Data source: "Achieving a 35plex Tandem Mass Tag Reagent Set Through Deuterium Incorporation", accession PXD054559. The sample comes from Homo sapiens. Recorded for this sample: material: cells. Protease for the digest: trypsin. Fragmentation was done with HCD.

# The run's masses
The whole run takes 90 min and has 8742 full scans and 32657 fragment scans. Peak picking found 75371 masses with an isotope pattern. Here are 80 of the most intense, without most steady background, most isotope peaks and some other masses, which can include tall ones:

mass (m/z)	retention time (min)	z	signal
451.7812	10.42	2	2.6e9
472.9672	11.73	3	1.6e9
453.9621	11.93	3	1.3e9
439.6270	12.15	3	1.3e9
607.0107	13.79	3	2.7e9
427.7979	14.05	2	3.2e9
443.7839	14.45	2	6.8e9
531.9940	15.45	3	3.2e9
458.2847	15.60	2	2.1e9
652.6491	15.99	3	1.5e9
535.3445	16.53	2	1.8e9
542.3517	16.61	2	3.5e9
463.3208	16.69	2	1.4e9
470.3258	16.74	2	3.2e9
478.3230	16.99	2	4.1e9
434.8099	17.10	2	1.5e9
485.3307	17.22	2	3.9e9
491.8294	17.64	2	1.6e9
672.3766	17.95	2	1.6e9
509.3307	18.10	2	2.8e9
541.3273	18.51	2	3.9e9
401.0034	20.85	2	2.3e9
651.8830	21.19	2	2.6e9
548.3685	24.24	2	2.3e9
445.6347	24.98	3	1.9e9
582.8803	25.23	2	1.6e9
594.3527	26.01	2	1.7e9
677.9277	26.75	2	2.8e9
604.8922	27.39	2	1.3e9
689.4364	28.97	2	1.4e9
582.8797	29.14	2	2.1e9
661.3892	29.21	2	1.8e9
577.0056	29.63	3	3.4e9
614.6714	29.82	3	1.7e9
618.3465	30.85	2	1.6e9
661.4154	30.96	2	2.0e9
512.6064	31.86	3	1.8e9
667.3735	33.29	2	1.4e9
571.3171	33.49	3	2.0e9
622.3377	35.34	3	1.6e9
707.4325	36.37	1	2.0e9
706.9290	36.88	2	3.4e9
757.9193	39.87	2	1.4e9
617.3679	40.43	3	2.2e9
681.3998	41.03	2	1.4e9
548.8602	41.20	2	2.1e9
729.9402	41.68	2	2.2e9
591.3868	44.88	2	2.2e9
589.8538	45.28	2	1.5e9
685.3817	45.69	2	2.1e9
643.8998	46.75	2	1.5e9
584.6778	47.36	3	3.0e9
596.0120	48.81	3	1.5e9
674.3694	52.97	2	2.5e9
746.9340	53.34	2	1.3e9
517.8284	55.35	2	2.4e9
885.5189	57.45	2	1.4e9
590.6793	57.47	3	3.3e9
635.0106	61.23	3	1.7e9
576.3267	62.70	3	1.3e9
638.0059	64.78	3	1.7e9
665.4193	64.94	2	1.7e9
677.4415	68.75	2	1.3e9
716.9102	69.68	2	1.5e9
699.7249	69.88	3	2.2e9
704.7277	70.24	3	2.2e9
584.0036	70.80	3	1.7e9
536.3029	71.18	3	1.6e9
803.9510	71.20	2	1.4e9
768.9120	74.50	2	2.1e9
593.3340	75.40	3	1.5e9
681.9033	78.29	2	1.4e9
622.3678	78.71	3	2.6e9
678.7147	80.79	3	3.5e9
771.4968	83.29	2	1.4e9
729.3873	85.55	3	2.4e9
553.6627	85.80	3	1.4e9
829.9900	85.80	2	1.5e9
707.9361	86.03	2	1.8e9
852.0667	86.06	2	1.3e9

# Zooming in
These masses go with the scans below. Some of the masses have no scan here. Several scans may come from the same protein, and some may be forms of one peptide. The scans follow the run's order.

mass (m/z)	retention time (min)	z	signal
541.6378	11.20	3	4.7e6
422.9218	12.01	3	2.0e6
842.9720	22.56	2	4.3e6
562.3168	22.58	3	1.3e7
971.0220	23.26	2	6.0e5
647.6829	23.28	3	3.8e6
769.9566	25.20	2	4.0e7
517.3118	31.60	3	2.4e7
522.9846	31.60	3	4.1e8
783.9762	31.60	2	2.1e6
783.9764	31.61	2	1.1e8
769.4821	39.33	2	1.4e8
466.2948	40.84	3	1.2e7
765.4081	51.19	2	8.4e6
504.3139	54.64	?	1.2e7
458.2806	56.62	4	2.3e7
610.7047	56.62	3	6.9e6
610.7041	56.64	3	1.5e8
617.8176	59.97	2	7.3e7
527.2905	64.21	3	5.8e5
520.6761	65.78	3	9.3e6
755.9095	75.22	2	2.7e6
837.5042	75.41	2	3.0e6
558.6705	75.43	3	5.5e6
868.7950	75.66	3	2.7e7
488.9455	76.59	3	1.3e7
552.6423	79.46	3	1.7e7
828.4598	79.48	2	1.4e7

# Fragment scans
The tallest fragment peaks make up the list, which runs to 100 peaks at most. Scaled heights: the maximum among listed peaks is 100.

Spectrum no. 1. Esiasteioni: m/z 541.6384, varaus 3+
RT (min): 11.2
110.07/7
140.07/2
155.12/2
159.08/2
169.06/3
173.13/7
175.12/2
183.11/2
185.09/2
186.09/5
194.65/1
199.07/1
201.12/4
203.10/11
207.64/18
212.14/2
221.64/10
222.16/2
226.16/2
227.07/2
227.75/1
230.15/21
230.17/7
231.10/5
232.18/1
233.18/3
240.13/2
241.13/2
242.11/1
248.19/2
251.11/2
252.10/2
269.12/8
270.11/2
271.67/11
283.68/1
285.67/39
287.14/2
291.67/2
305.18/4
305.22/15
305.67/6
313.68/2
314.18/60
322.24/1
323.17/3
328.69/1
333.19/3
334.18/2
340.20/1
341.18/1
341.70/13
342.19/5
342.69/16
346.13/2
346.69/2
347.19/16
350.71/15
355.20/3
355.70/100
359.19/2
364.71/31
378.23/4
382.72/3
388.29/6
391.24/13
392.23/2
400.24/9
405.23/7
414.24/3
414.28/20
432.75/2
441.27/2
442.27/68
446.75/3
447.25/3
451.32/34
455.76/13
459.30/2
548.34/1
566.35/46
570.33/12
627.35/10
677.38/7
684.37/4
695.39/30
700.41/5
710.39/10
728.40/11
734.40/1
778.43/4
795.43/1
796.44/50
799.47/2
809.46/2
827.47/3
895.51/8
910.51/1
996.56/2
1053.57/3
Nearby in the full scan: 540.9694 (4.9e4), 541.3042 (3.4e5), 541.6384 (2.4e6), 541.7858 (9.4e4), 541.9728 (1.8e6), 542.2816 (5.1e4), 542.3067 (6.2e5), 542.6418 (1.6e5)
Proposed peptide: [+304.2071]-HQGTVTEDK[+304.2071]
Probability: 0.99
Labelled peaks:
355.70	b4-H2O²⁺
442.27	b1
314.18	b3²⁺
796.44	y4
566.35	y2
285.67	b2²⁺
451.32	y1
364.71	b4²⁺
695.39	y3
414.28	a1
305.22	tag ion
455.76	b6-H2O²⁺
570.33	b2
203.10	TE-CO internal
728.40	b4
221.64	b1²⁺
710.39	b4-H2O
627.35	b3
269.12	QGT-H2O internal
895.51	y5
110.07	immonium H
405.23	b5-H2O²⁺
677.38	y3-H2O
173.13	TV-CO internal
305.67	b3-NH3²⁺
700.41	a4
231.10	TE internal
186.09	QG internal
778.43	y4-H2O
305.18	b3-H2O²⁺
201.12	TV internal
414.24	b5²⁺
1053.57	y7
827.47	b5
159.08	GT internal
799.47	a5
359.19	GTVT internal
287.14	QGT internal
809.46	b5-H2O
996.56	y6
346.13	TED internal
183.11	TV-H2O internal
226.16	y1²⁺
283.68	y2²⁺
910.51	b6-H2O
548.34	y2-H2O

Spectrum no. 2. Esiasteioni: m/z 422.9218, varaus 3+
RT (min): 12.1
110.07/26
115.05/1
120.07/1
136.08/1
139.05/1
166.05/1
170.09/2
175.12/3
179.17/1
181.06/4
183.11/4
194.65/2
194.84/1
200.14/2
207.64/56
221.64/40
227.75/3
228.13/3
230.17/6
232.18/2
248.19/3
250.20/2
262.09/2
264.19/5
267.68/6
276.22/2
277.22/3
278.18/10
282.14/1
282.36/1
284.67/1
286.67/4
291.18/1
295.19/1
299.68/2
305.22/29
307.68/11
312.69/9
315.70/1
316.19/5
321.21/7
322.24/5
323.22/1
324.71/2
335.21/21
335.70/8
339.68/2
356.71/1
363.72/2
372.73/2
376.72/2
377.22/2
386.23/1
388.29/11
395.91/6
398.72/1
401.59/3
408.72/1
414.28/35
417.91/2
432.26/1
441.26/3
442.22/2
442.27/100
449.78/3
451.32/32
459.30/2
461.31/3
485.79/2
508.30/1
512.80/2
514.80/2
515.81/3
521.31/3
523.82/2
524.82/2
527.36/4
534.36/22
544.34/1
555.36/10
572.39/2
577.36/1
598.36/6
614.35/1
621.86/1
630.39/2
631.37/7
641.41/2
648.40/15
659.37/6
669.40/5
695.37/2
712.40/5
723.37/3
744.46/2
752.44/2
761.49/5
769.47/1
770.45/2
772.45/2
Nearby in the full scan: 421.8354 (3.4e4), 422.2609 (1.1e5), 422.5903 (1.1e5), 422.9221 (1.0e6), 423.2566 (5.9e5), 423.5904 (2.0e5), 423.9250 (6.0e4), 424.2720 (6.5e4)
Proposed peptide: [+304.2071]-HLNT[-18.0106]INIR
Probability: 0.45
Labelled peaks:
442.27	b1
221.64	b1²⁺
414.28	a1
305.22	tag ion
110.07	immonium H
335.21	b3²⁺
555.36	b2
278.18	b2²⁺
669.40	b3
527.36	a2
228.13	LN internal
175.12	y1
200.14	LN-CO internal
641.41	a3
376.72	b4²⁺
752.44	b4
356.71	y6²⁺

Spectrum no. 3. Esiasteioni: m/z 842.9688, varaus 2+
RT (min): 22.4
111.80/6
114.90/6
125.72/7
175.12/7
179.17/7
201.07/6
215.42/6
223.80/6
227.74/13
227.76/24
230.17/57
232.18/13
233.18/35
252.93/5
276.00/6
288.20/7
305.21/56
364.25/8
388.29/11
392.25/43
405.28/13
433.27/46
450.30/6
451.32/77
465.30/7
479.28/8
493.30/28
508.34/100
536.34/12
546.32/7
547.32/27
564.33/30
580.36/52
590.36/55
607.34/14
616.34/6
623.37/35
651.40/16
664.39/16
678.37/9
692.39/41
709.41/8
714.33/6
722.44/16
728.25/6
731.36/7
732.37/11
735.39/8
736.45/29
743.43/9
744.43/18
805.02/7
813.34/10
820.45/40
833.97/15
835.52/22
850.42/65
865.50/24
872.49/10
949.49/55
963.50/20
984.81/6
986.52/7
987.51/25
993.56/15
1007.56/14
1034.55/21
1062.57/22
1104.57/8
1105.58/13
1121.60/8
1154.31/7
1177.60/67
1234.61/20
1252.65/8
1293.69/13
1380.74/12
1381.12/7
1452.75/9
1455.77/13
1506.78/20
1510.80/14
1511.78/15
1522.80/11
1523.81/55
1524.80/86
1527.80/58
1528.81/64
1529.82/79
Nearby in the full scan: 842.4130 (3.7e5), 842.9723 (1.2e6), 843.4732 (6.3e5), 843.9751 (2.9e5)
Proposed peptide: [+304.2071]-SSQAGDIAAEK[+304.2071]
Probability: 0.99
Labelled peaks:
451.32	y1
850.42	b6
305.21	tag ion
580.36	y2
392.25	b1
835.52	y5
1034.55	b8
963.50	b7
1234.61	b10
722.44	y4
651.40	y3
833.97	parent-H2O²⁺
1007.56	y7
607.34	b3
1105.58	b9
1293.69	y10
678.37	b4
364.25	a1
479.28	b2
735.39	b5
Probable co-eluting peptide: [+304.2071]-STAQQELDGK[+304.2071] (2+, m/z 842.97): b2 493.30, y2 508.34, b3 564.33, y3 623.37, b4 692.39, y4 736.45, b5 820.45, y5 865.50, b6 949.49, y6 993.56, b7 1062.57, b8 1177.60

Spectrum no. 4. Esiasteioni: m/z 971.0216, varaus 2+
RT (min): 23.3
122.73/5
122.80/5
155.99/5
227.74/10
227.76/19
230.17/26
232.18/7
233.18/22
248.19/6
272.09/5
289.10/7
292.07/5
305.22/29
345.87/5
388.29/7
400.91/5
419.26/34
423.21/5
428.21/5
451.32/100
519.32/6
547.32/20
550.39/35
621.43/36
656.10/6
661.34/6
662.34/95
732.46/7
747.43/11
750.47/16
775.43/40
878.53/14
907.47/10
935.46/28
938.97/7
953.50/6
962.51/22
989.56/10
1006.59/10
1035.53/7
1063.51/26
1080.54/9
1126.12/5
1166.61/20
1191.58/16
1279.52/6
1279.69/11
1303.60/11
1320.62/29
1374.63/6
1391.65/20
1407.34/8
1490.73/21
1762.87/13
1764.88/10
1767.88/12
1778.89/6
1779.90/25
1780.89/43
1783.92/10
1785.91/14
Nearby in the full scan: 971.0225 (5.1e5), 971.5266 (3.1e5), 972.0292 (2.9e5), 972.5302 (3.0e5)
Proposed peptide: [+304.2071]-NQDLC[+57.0215]QQEAVK[+304.2071]
Probability: 0.99
Labelled peaks:
451.32	y1
662.34	b3
775.43	b4
621.43	y3
550.39	y2
419.26	b1
305.22	tag ion
1320.62	b8
935.46	b5
1063.51	b6
962.51	parent-NH3²⁺
1490.73	b10
1391.65	b9
547.32	b2
1166.61	y7
750.47	y4
1191.58	b7
878.53	y5
747.43	a4
1279.69	y8
1303.60	b8-NH3
1006.59	y6
907.47	a5
989.56	y6-NH3
732.46	y4-H2O
1035.53	a6
289.10	C[+57.0215]Q internal
519.32	a2
1374.63	b9-NH3

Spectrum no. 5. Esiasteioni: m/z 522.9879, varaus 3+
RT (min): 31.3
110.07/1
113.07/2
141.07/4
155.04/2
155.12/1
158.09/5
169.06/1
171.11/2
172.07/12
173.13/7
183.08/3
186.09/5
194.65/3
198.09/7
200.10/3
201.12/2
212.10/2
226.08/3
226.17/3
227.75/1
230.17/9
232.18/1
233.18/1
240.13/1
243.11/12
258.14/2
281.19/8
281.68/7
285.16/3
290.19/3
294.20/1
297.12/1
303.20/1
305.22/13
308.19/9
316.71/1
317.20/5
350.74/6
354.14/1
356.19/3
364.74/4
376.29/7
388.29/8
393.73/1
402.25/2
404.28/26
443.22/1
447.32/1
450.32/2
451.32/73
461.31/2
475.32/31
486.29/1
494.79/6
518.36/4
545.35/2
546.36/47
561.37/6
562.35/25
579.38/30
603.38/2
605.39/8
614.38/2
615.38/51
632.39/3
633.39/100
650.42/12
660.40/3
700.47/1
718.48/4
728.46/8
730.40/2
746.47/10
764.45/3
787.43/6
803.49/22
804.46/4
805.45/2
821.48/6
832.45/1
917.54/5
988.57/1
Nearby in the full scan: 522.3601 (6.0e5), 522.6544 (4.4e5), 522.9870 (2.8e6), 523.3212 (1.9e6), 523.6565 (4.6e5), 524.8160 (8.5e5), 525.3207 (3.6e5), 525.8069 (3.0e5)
Proposed peptide: [+304.2071]-VAASIGNAQK[+304.2071]
Probability: 0.99
Labelled peaks:
633.39	b4
451.32	y1
615.38	b4-H2O
546.36	b3
475.32	b2
579.38	y2
404.28	b1
562.35	y2-NH3
803.49	b6
305.22	tag ion
650.42	y3
172.07	GN internal
243.11	GNA internal
746.47	b5
728.46	b5-H2O
605.39	a4
376.29	a1
281.68	y2-NH3²⁺
173.13	SI-CO internal
821.48	y5
561.37	y2-H2O
158.09	NA-CO internal
317.20	y3-NH3²⁺
917.54	b7
186.09	NA internal
804.46	y5-NH3
718.48	a5
518.36	a3
764.45	y4
200.10	AQ internal
285.16	IGN internal
226.17	y1²⁺
356.19	IGNA internal
290.19	y2²⁺
201.12	SI internal
171.11	IG internal
258.14	SIG internal
988.57	b8
240.13	SIG-H2O internal
447.32	a2

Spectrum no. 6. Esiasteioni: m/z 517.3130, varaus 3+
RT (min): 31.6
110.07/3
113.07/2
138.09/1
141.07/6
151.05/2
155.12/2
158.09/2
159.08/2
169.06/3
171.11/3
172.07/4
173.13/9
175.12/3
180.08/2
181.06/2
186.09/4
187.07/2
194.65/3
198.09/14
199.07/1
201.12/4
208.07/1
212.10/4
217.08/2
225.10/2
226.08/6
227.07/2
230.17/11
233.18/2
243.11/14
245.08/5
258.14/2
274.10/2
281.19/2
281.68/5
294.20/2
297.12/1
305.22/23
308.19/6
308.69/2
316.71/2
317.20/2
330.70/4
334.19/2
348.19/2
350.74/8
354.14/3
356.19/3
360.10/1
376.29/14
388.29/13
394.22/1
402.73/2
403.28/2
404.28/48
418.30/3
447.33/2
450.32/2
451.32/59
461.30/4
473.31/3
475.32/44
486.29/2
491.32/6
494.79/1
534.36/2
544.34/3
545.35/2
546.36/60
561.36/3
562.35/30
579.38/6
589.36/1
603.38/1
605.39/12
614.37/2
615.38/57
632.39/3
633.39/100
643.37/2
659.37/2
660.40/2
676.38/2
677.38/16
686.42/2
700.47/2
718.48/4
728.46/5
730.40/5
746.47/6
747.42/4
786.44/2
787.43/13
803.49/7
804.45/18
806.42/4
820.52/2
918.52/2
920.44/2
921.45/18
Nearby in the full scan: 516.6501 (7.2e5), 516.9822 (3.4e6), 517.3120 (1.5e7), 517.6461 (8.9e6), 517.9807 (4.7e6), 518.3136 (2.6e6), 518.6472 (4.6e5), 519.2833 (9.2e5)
Against scan 5, the neutral mass is about 17.02 Da lighter. Recurring here: scan 5's b1, b2, b3, b4, b5, b6, y1 and y2. Moved by the same mass: scan 5's y5 to 804.45.
Proposed peptide: [+304.2071]-VAASIGN[-17.0265]AQK[+304.2071]
Probability: 0.75
Labelled peaks:
633.39	b4
546.36	b3
451.32	y1
615.38	b4-H2O
404.28	b1
475.32	b2
562.35	y2-NH3
305.22	tag ion
804.45	y5
376.29	a1
787.43	y5-NH3
605.39	a4
173.13	SI-CO internal
803.49	b6
746.47	b5
141.07	N[-17.0265]A-CO internal
579.38	y2
226.08	GN[-17.0265]A internal
728.46	b5-H2O
730.40	y4-NH3
281.68	y2-NH3²⁺
718.48	a5
201.12	SI internal
169.06	N[-17.0265]A internal
171.11	IG internal
354.14	GN[-17.0265]AQ internal
317.20	y3-NH3²⁺
159.08	AS internal
258.14	SIG internal
402.73	y5²⁺
447.33	a2
394.22	y5-NH3²⁺
297.12	N[-17.0265]AQ internal

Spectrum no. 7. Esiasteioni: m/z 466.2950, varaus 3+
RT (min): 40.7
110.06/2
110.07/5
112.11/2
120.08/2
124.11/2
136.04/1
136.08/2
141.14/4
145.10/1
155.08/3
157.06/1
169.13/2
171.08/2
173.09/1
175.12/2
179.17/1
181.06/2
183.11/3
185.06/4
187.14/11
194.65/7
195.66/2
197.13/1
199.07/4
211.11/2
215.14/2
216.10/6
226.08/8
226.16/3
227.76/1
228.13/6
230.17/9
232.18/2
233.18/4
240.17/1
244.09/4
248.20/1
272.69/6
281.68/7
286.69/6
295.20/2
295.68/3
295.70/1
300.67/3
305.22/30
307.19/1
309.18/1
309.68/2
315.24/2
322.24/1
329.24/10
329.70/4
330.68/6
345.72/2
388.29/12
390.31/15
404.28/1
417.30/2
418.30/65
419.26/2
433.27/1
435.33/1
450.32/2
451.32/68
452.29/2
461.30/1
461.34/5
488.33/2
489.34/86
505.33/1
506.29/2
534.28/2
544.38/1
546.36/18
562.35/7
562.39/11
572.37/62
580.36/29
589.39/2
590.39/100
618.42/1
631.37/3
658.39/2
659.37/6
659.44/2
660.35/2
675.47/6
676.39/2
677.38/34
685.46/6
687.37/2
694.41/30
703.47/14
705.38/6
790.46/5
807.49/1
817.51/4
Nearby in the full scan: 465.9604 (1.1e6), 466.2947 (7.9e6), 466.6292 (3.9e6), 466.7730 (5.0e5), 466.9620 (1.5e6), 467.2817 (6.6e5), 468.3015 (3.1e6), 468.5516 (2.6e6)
Proposed peptide: [+304.2071]-LATLNEK[+304.2071]
Probability: 0.99
Labelled peaks:
590.39	b3
489.34	b2
451.32	y1
418.30	b1
572.37	b3-H2O
677.38	y3-NH3
305.22	tag ion
694.41	y3
580.36	y2
390.31	a1
703.47	b4
187.14	TL-CO internal
562.39	a3
226.08	NE-H2O internal
562.35	y2-H2O
281.68	y2-H2O²⁺
216.10	NE-CO internal
685.46	b4-H2O
228.13	LN internal
675.47	a4
790.46	y4-NH3
461.34	a2
244.09	NE internal
817.51	b5
226.16	y1²⁺
155.08	AT-H2O internal
215.14	TL internal
197.13	TL-H2O internal
807.49	y4
173.09	AT internal
145.10	AT-CO internal

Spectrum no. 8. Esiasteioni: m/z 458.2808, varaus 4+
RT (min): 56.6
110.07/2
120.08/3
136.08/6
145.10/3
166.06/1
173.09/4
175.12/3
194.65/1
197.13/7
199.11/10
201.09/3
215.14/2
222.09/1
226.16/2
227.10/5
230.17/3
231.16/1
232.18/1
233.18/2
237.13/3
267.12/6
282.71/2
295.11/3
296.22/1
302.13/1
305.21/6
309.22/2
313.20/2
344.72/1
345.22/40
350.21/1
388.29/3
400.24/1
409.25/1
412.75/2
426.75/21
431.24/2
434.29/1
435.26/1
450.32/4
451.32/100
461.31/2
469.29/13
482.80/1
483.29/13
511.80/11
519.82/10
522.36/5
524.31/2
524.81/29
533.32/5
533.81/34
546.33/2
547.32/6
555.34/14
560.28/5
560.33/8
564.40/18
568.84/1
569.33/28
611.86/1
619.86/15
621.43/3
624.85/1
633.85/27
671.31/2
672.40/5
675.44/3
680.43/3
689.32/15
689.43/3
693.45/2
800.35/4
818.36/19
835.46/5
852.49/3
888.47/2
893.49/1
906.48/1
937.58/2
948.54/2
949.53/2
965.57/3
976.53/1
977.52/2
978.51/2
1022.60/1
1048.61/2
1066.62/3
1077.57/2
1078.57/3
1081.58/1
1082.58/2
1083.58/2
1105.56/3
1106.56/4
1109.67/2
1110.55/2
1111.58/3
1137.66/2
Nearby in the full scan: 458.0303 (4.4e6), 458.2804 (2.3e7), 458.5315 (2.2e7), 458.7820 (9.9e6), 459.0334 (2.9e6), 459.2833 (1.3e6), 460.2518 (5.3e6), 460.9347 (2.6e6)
Proposed peptide: [+304.2071]-RLDYITAEIK[+304.2071]
Probability: 0.99
Labelled peaks:
451.32	y1
345.22	b3²⁺
533.81	b6²⁺
524.81	b6-H2O²⁺
569.33	b7²⁺
633.85	b8²⁺
426.75	b4²⁺
564.40	y2
619.86	y8-H2O²⁺
483.29	b5²⁺
560.33	b7-H2O²⁺
197.13	IT-H2O internal
136.08	immonium Y
305.21	tag ion
672.40	b3-NH3
835.46	b4-NH3
173.09	TA internal
852.49	b4
689.43	b3
201.09	AE internal
965.57	b5
1066.62	b6
675.44	y3-H2O
145.10	TA-CO internal
282.71	y2²⁺
1137.66	b7
215.14	IT internal
937.58	a5
226.16	y1²⁺
693.45	y3
1109.67	a7
1048.61	b6-H2O
231.16	b1²⁺
302.13	TAE internal
624.85	b8-H2O²⁺
434.29	y1-NH3

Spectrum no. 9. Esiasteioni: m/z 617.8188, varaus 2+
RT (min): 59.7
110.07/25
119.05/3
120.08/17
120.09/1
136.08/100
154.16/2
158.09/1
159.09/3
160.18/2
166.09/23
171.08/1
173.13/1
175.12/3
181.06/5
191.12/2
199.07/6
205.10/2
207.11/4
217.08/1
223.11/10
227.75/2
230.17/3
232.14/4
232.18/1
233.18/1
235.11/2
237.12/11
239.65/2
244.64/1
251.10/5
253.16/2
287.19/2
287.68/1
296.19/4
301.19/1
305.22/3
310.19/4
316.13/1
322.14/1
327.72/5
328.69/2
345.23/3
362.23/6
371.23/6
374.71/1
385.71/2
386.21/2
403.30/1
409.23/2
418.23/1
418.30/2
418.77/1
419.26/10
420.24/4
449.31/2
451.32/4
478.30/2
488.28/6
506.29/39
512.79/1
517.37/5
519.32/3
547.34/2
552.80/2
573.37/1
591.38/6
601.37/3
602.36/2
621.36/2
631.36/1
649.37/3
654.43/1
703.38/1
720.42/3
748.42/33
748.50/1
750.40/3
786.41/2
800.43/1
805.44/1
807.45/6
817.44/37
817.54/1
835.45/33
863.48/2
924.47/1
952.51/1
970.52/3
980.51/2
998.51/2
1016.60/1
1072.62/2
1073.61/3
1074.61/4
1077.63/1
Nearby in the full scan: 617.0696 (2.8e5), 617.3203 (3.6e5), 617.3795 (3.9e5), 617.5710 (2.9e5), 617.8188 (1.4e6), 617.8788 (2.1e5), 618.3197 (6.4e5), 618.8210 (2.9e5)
Proposed peptide: unknown

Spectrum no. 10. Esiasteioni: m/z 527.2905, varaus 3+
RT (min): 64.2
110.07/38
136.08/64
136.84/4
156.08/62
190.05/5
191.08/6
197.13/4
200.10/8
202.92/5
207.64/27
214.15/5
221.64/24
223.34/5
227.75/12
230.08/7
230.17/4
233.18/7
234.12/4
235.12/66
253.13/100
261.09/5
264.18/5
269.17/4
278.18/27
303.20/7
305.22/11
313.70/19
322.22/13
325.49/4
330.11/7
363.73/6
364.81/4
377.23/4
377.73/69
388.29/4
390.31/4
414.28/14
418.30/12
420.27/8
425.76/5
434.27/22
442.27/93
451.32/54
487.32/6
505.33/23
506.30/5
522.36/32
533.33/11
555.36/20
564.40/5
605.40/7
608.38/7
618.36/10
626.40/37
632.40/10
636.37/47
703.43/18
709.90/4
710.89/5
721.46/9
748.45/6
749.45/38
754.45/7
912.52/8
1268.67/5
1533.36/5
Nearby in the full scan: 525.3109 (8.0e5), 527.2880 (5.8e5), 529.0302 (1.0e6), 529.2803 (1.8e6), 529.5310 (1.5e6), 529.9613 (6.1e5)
Proposed peptide: [+304.2071]-HLAQLMESIPH
Probability: 0.99
Labelled peaks:
253.13	y2
442.27	b1
377.73	b4²⁺
235.12	y2-H2O
156.08	y1
110.07	immonium H
626.40	b3
278.18	b2²⁺
221.64	b1²⁺
434.27	b5²⁺
555.36	b2
313.70	b3²⁺
414.28	a1
305.22	tag ion
200.10	AQ internal
754.45	b4
608.38	b3-H2O
425.76	b5-NH3²⁺
261.09	ME internal
269.17	b2-H2O²⁺

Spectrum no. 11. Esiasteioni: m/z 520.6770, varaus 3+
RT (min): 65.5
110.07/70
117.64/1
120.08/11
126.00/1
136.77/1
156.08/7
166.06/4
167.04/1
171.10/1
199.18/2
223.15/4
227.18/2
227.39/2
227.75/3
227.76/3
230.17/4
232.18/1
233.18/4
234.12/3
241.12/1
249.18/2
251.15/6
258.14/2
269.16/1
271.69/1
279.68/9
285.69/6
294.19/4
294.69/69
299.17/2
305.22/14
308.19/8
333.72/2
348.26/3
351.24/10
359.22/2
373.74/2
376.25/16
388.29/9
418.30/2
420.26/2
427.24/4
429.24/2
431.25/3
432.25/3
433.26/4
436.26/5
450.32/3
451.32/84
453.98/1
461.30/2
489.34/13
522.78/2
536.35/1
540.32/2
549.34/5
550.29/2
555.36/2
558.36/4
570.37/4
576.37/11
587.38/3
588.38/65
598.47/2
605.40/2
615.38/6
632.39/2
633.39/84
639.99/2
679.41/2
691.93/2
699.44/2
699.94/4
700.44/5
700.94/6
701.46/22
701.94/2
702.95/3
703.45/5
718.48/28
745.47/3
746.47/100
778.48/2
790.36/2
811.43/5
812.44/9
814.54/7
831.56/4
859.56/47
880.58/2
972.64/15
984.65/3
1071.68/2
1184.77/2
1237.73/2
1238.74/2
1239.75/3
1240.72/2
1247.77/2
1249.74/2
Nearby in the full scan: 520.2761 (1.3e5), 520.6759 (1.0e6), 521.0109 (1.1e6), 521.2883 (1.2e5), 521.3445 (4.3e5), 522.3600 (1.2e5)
Proposed peptide: [+304.2071]-ALSGLLLHK[+304.2071]
Probability: 0.99
Labelled peaks:
746.47	b5
633.39	b4
451.32	y1
110.07	immonium H
294.69	y2²⁺
588.38	y2
859.56	b6
718.48	a5
701.46	y3
376.25	b1
972.64	b7
305.22	tag ion
489.34	b2
576.37	b3
351.24	y3²⁺
814.54	y4
615.38	b4-H2O
251.15	LH internal
570.37	y2-H2O
223.15	LH-CO internal
831.56	a6
558.36	b3-H2O
984.65	y6
348.26	a1
1071.68	y7
555.36	b8²⁺
227.18	LL internal
199.18	LL-CO internal
258.14	LSG internal
1184.77	y8
605.40	a4
536.35	y7²⁺

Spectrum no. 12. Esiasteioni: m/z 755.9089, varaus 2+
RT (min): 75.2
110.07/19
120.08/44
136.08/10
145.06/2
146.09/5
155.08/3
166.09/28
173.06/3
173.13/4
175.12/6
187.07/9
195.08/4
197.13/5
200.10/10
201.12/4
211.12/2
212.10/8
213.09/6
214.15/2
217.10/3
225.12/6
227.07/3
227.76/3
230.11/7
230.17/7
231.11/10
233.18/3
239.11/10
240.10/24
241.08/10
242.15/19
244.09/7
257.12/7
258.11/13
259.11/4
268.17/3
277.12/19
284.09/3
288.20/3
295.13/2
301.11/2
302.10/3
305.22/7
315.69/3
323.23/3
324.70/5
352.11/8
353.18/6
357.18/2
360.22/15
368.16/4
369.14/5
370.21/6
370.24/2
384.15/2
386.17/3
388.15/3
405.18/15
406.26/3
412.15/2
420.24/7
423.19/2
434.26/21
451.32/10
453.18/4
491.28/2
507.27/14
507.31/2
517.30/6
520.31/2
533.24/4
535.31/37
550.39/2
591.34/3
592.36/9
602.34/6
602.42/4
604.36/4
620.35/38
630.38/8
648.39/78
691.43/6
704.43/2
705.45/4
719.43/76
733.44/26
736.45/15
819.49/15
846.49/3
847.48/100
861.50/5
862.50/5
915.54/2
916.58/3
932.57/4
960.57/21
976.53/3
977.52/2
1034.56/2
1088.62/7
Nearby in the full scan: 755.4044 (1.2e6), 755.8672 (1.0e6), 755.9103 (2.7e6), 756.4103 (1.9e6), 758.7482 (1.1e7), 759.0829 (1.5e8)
Proposed peptide: [+304.2071]-ETLAQLQQEF
Probability: 0.99
Labelled peaks:
847.48	b5
648.39	b3
719.43	b4
120.08	immonium F
535.31	b2
166.09	y1
240.10	QE-H2O internal
960.57	b6
434.26	b1
277.12	y2-H2O
242.15	QL internal
405.18	y3-H2O
819.49	a5
258.11	QE internal
200.10	AQ internal
630.38	b3-H2O
1088.62	b7
305.22	tag ion
257.12	QQ internal
230.11	QE-CO internal
517.30	b2-H2O
691.43	a4
370.21	QLQ internal
932.57	a6
533.24	y4-H2O
368.16	QQE-H2O internal
406.26	a1
386.17	QQE internal
214.15	QL-CO internal
507.31	a2
423.19	y3
295.13	y2

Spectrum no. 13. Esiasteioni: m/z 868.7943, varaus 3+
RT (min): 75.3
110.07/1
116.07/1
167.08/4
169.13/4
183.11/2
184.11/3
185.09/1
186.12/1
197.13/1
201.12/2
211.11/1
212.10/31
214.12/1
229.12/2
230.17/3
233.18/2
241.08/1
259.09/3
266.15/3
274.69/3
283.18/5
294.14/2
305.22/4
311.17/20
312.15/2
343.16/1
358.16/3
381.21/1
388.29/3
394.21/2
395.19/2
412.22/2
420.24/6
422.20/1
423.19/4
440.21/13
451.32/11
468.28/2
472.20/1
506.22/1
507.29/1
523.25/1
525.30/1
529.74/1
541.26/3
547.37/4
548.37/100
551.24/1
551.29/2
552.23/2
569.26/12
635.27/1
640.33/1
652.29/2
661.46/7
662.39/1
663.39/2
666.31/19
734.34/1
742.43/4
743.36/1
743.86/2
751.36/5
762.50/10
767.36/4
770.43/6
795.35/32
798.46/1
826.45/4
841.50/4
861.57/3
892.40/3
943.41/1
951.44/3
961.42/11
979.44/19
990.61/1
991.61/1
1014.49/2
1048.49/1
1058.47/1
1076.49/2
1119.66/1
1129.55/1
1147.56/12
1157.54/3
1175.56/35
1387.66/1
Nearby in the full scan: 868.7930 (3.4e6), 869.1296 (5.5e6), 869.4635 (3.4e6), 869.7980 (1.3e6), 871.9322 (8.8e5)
Proposed peptide: [+304.2071]-DMDEPSPVPNVEEVTLPK[+304.2071]
Probability: 0.99
Labelled peaks:
548.37	y2
1175.56	b8
795.35	b4
212.10	PN internal
311.17	VPN internal
666.31	b3
979.44	b6
440.21	PNVE internal
569.26	PNVEE internal
1147.56	a8
451.32	y1
961.42	b6-H2O
762.50	y4
661.46	y3
420.24	b1
169.13	PV-CO internal
305.22	tag ion
767.36	a4
167.08	PS-H2O internal
358.16	VEE internal
184.11	PN-CO internal
951.44	a6
259.09	EE internal
274.69	y2²⁺
892.40	b5
861.57	y5
1157.54	b8-H2O
1076.49	b7
229.12	VE internal
183.11	VT-H2O internal
201.12	VT internal
507.29	PVPNV internal
1058.47	b7-H2O
186.12	NV-CO internal
185.09	PS internal
214.12	NV internal
991.61	y6 M+1
472.20	NVEE internal
197.13	PV internal
990.61	y6
381.21	PSPV internal
1048.49	a7
211.11	VE-H2O internal
1119.66	y7
343.16	NVE internal
241.08	EE-H2O internal

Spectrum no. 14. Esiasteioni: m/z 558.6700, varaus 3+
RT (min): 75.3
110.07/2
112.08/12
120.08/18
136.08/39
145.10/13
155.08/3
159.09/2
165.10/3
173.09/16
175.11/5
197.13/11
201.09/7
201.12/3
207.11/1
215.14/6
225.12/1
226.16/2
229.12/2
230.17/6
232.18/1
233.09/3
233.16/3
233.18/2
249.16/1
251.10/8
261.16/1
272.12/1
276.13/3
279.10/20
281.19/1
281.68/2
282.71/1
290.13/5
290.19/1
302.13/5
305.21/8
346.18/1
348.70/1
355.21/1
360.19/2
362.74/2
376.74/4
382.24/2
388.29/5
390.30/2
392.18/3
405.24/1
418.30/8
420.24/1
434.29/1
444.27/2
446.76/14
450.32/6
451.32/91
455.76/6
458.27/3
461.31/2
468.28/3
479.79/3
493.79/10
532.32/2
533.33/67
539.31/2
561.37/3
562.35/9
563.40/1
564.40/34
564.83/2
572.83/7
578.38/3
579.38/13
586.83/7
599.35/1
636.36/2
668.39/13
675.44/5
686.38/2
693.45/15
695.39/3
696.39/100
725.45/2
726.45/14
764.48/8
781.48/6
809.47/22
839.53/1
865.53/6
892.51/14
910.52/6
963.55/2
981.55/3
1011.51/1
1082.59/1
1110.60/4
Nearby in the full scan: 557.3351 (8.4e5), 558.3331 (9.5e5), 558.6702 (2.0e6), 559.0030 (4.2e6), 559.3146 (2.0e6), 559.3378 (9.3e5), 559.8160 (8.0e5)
Compared with scan 8, this peptide measures about 156.11 Da lighter. Shared peaks include scan 8's y1, y1²⁺, y2, y2²⁺ and y3. Moved by the same mass: that scan's b3 to 533.33 (b2 here), b4 to 696.39 (b3 here), b5 to 809.47 (b4 here), b6 to 910.52 (b5 here), b7 to 981.55 (b6 here).
Proposed peptide: [+304.2071]-LDYITAEIK[+304.2071]
Probability: 0.99
Labelled peaks:
696.39	b3
451.32	y1
533.33	b2
136.08	immonium Y
564.40	y2
809.47	b4
279.10	DY internal
173.09	TA internal
693.45	y3
892.51	b5-H2O
668.39	a3
145.10	TA-CO internal
197.13	IT-H2O internal
305.21	tag ion
251.10	DY-CO internal
418.30	b1
764.48	y4
201.09	AE internal
865.53	y5
215.14	IT internal
910.52	b5
781.48	a4
675.44	y3-H2O
302.13	TAE internal
1110.60	b7
392.18	DYI internal
981.55	b6
155.08	TA-H2O internal
390.30	a1
963.55	b6-H2O
226.16	y1²⁺
282.71	y2²⁺
434.29	y1-NH3

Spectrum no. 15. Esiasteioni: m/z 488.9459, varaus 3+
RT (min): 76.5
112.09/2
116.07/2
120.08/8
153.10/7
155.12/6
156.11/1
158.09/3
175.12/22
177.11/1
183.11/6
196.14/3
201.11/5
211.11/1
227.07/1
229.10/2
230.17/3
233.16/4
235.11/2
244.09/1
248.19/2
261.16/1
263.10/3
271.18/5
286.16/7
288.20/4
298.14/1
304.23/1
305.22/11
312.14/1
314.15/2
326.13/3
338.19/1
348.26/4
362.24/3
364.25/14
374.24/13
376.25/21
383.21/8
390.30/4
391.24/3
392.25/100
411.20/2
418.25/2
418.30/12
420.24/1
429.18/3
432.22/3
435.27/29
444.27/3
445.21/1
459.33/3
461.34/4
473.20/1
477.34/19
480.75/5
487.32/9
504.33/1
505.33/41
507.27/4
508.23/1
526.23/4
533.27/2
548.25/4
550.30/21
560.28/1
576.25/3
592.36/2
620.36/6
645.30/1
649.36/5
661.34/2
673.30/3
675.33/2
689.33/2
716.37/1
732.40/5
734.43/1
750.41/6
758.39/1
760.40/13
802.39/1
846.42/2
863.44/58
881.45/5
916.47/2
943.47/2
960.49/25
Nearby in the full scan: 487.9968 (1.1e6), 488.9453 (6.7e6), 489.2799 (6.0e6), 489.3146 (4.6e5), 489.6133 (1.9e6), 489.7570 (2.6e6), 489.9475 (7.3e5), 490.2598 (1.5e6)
Proposed peptide: no confident match

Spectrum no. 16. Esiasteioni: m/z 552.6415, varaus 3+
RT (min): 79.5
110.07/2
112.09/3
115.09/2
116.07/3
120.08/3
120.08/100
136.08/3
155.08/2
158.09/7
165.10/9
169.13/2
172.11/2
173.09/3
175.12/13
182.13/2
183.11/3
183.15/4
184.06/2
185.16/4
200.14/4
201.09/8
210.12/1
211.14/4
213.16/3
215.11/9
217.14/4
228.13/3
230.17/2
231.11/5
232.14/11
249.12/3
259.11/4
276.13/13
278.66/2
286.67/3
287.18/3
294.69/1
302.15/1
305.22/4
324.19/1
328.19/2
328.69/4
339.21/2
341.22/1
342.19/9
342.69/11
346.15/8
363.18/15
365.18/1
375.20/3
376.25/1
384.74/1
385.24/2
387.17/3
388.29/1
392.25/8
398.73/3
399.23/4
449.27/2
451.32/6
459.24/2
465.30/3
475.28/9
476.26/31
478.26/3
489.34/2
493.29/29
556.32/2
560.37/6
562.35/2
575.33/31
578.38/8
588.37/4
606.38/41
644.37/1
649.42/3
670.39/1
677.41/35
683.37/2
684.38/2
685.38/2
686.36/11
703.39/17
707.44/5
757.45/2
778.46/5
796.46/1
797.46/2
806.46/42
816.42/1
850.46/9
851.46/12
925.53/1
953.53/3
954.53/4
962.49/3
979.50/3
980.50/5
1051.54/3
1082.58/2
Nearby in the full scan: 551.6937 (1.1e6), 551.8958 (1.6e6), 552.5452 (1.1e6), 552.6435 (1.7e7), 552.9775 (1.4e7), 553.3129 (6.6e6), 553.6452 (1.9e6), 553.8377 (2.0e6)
Proposed peptide: [+304.2071]-STLAEFQVIMGR
Probability: 0.99
Labelled peaks:
120.08	immonium F
806.46	b5
606.38	b3
677.41	b4
575.33	y5
476.26	y4
493.29	b2
703.39	y6
363.18	y3
175.12	y1
276.13	FQ internal
686.36	y6-NH3
232.14	y2
850.46	y7
475.28	b2-H2O
215.11	y2-NH3
346.15	y3-NH3
578.38	a3
392.25	b1
201.09	AE internal
158.09	y1-NH3
778.46	a5
185.16	VI-CO internal
588.37	b3-H2O
954.53	b6 M+1
305.22	tag ion
200.14	QV-CO internal
213.16	VI internal
953.53	b6
228.13	QV internal
465.30	a2
649.42	a4
173.09	AE-CO internal
375.20	FQV internal
979.50	y8
112.09	immonium R-NH3
459.24	y4-NH3
341.22	QVI internal
925.53	a6
302.15	IMG internal

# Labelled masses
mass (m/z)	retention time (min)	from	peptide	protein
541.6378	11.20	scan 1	[+304.2071]-HQGTVTEDK[+304.2071]	SMARCC2
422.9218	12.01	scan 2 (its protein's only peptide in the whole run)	[+304.2071]-HLNT[-18.0106]INIR (only a guess)	WASHC4, if the peptide is right (rests on one peptide)
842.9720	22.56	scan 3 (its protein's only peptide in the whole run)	[+304.2071]-SSQAGDIAAEK[+304.2071]	SETD5 (rests on one peptide)
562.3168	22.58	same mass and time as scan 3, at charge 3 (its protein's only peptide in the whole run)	[+304.2071]-SSQAGDIAAEK[+304.2071]	SETD5 (rests on one peptide)
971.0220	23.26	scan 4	[+304.2071]-NQDLC[+57.0215]QQEAVK[+304.2071]	PDIA5
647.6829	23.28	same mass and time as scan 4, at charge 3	[+304.2071]-NQDLC[+57.0215]QQEAVK[+304.2071]	PDIA5
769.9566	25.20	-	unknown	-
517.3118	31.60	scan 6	[+304.2071]-VAASIGN[-17.0265]AQK[+304.2071] (uncertain)	PDLIM1, if the peptide is right
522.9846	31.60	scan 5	[+304.2071]-VAASIGNAQK[+304.2071]	PDLIM1
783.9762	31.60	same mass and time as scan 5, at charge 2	[+304.2071]-VAASIGNAQK[+304.2071]	PDLIM1
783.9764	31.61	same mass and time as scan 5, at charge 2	[+304.2071]-VAASIGNAQK[+304.2071]	PDLIM1
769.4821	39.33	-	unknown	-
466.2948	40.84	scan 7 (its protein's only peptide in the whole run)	[+304.2071]-LATLNEK[+304.2071]	BRK1 (rests on one peptide)
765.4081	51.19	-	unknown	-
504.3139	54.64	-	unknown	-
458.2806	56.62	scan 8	[+304.2071]-RLDYITAEIK[+304.2071]	PFDN6
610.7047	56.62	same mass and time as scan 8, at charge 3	[+304.2071]-RLDYITAEIK[+304.2071]	PFDN6
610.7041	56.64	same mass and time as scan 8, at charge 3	[+304.2071]-RLDYITAEIK[+304.2071]	PFDN6
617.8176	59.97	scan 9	unknown	-
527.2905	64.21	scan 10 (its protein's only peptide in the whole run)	[+304.2071]-HLAQLMESIPH	QPCTL (rests on one peptide)
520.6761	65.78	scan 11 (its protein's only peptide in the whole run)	[+304.2071]-ALSGLLLHK[+304.2071]	SNAPC4 (rests on one peptide)
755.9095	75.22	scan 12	[+304.2071]-ETLAQLQQEF	PFDN6
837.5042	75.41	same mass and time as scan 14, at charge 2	[+304.2071]-LDYITAEIK[+304.2071]	PFDN6
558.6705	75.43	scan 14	[+304.2071]-LDYITAEIK[+304.2071]	PFDN6
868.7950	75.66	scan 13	[+304.2071]-DMDEPSPVPNVEEVTLPK[+304.2071]	SMARCC2
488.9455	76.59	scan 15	unknown	-
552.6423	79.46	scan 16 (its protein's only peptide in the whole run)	[+304.2071]-STLAEFQVIMGR	TCAF1 (rests on one peptide)
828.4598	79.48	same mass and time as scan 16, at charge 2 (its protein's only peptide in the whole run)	[+304.2071]-STLAEFQVIMGR	TCAF1 (rests on one peptide)

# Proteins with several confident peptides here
- Scans 1 and 13: 2 peptides of SWI/SNF complex subunit SMARCC2 (SMARCC2, Q8TAQ2). These scans cover residues 163-171 and 342-359 of its 1214 residues.
- Scans 8, 12 and 14: 3 peptides of Prefoldin subunit 6 (PFDN6, O15212). These scans cover residues 79-88 and 106-115 of its 129 residues.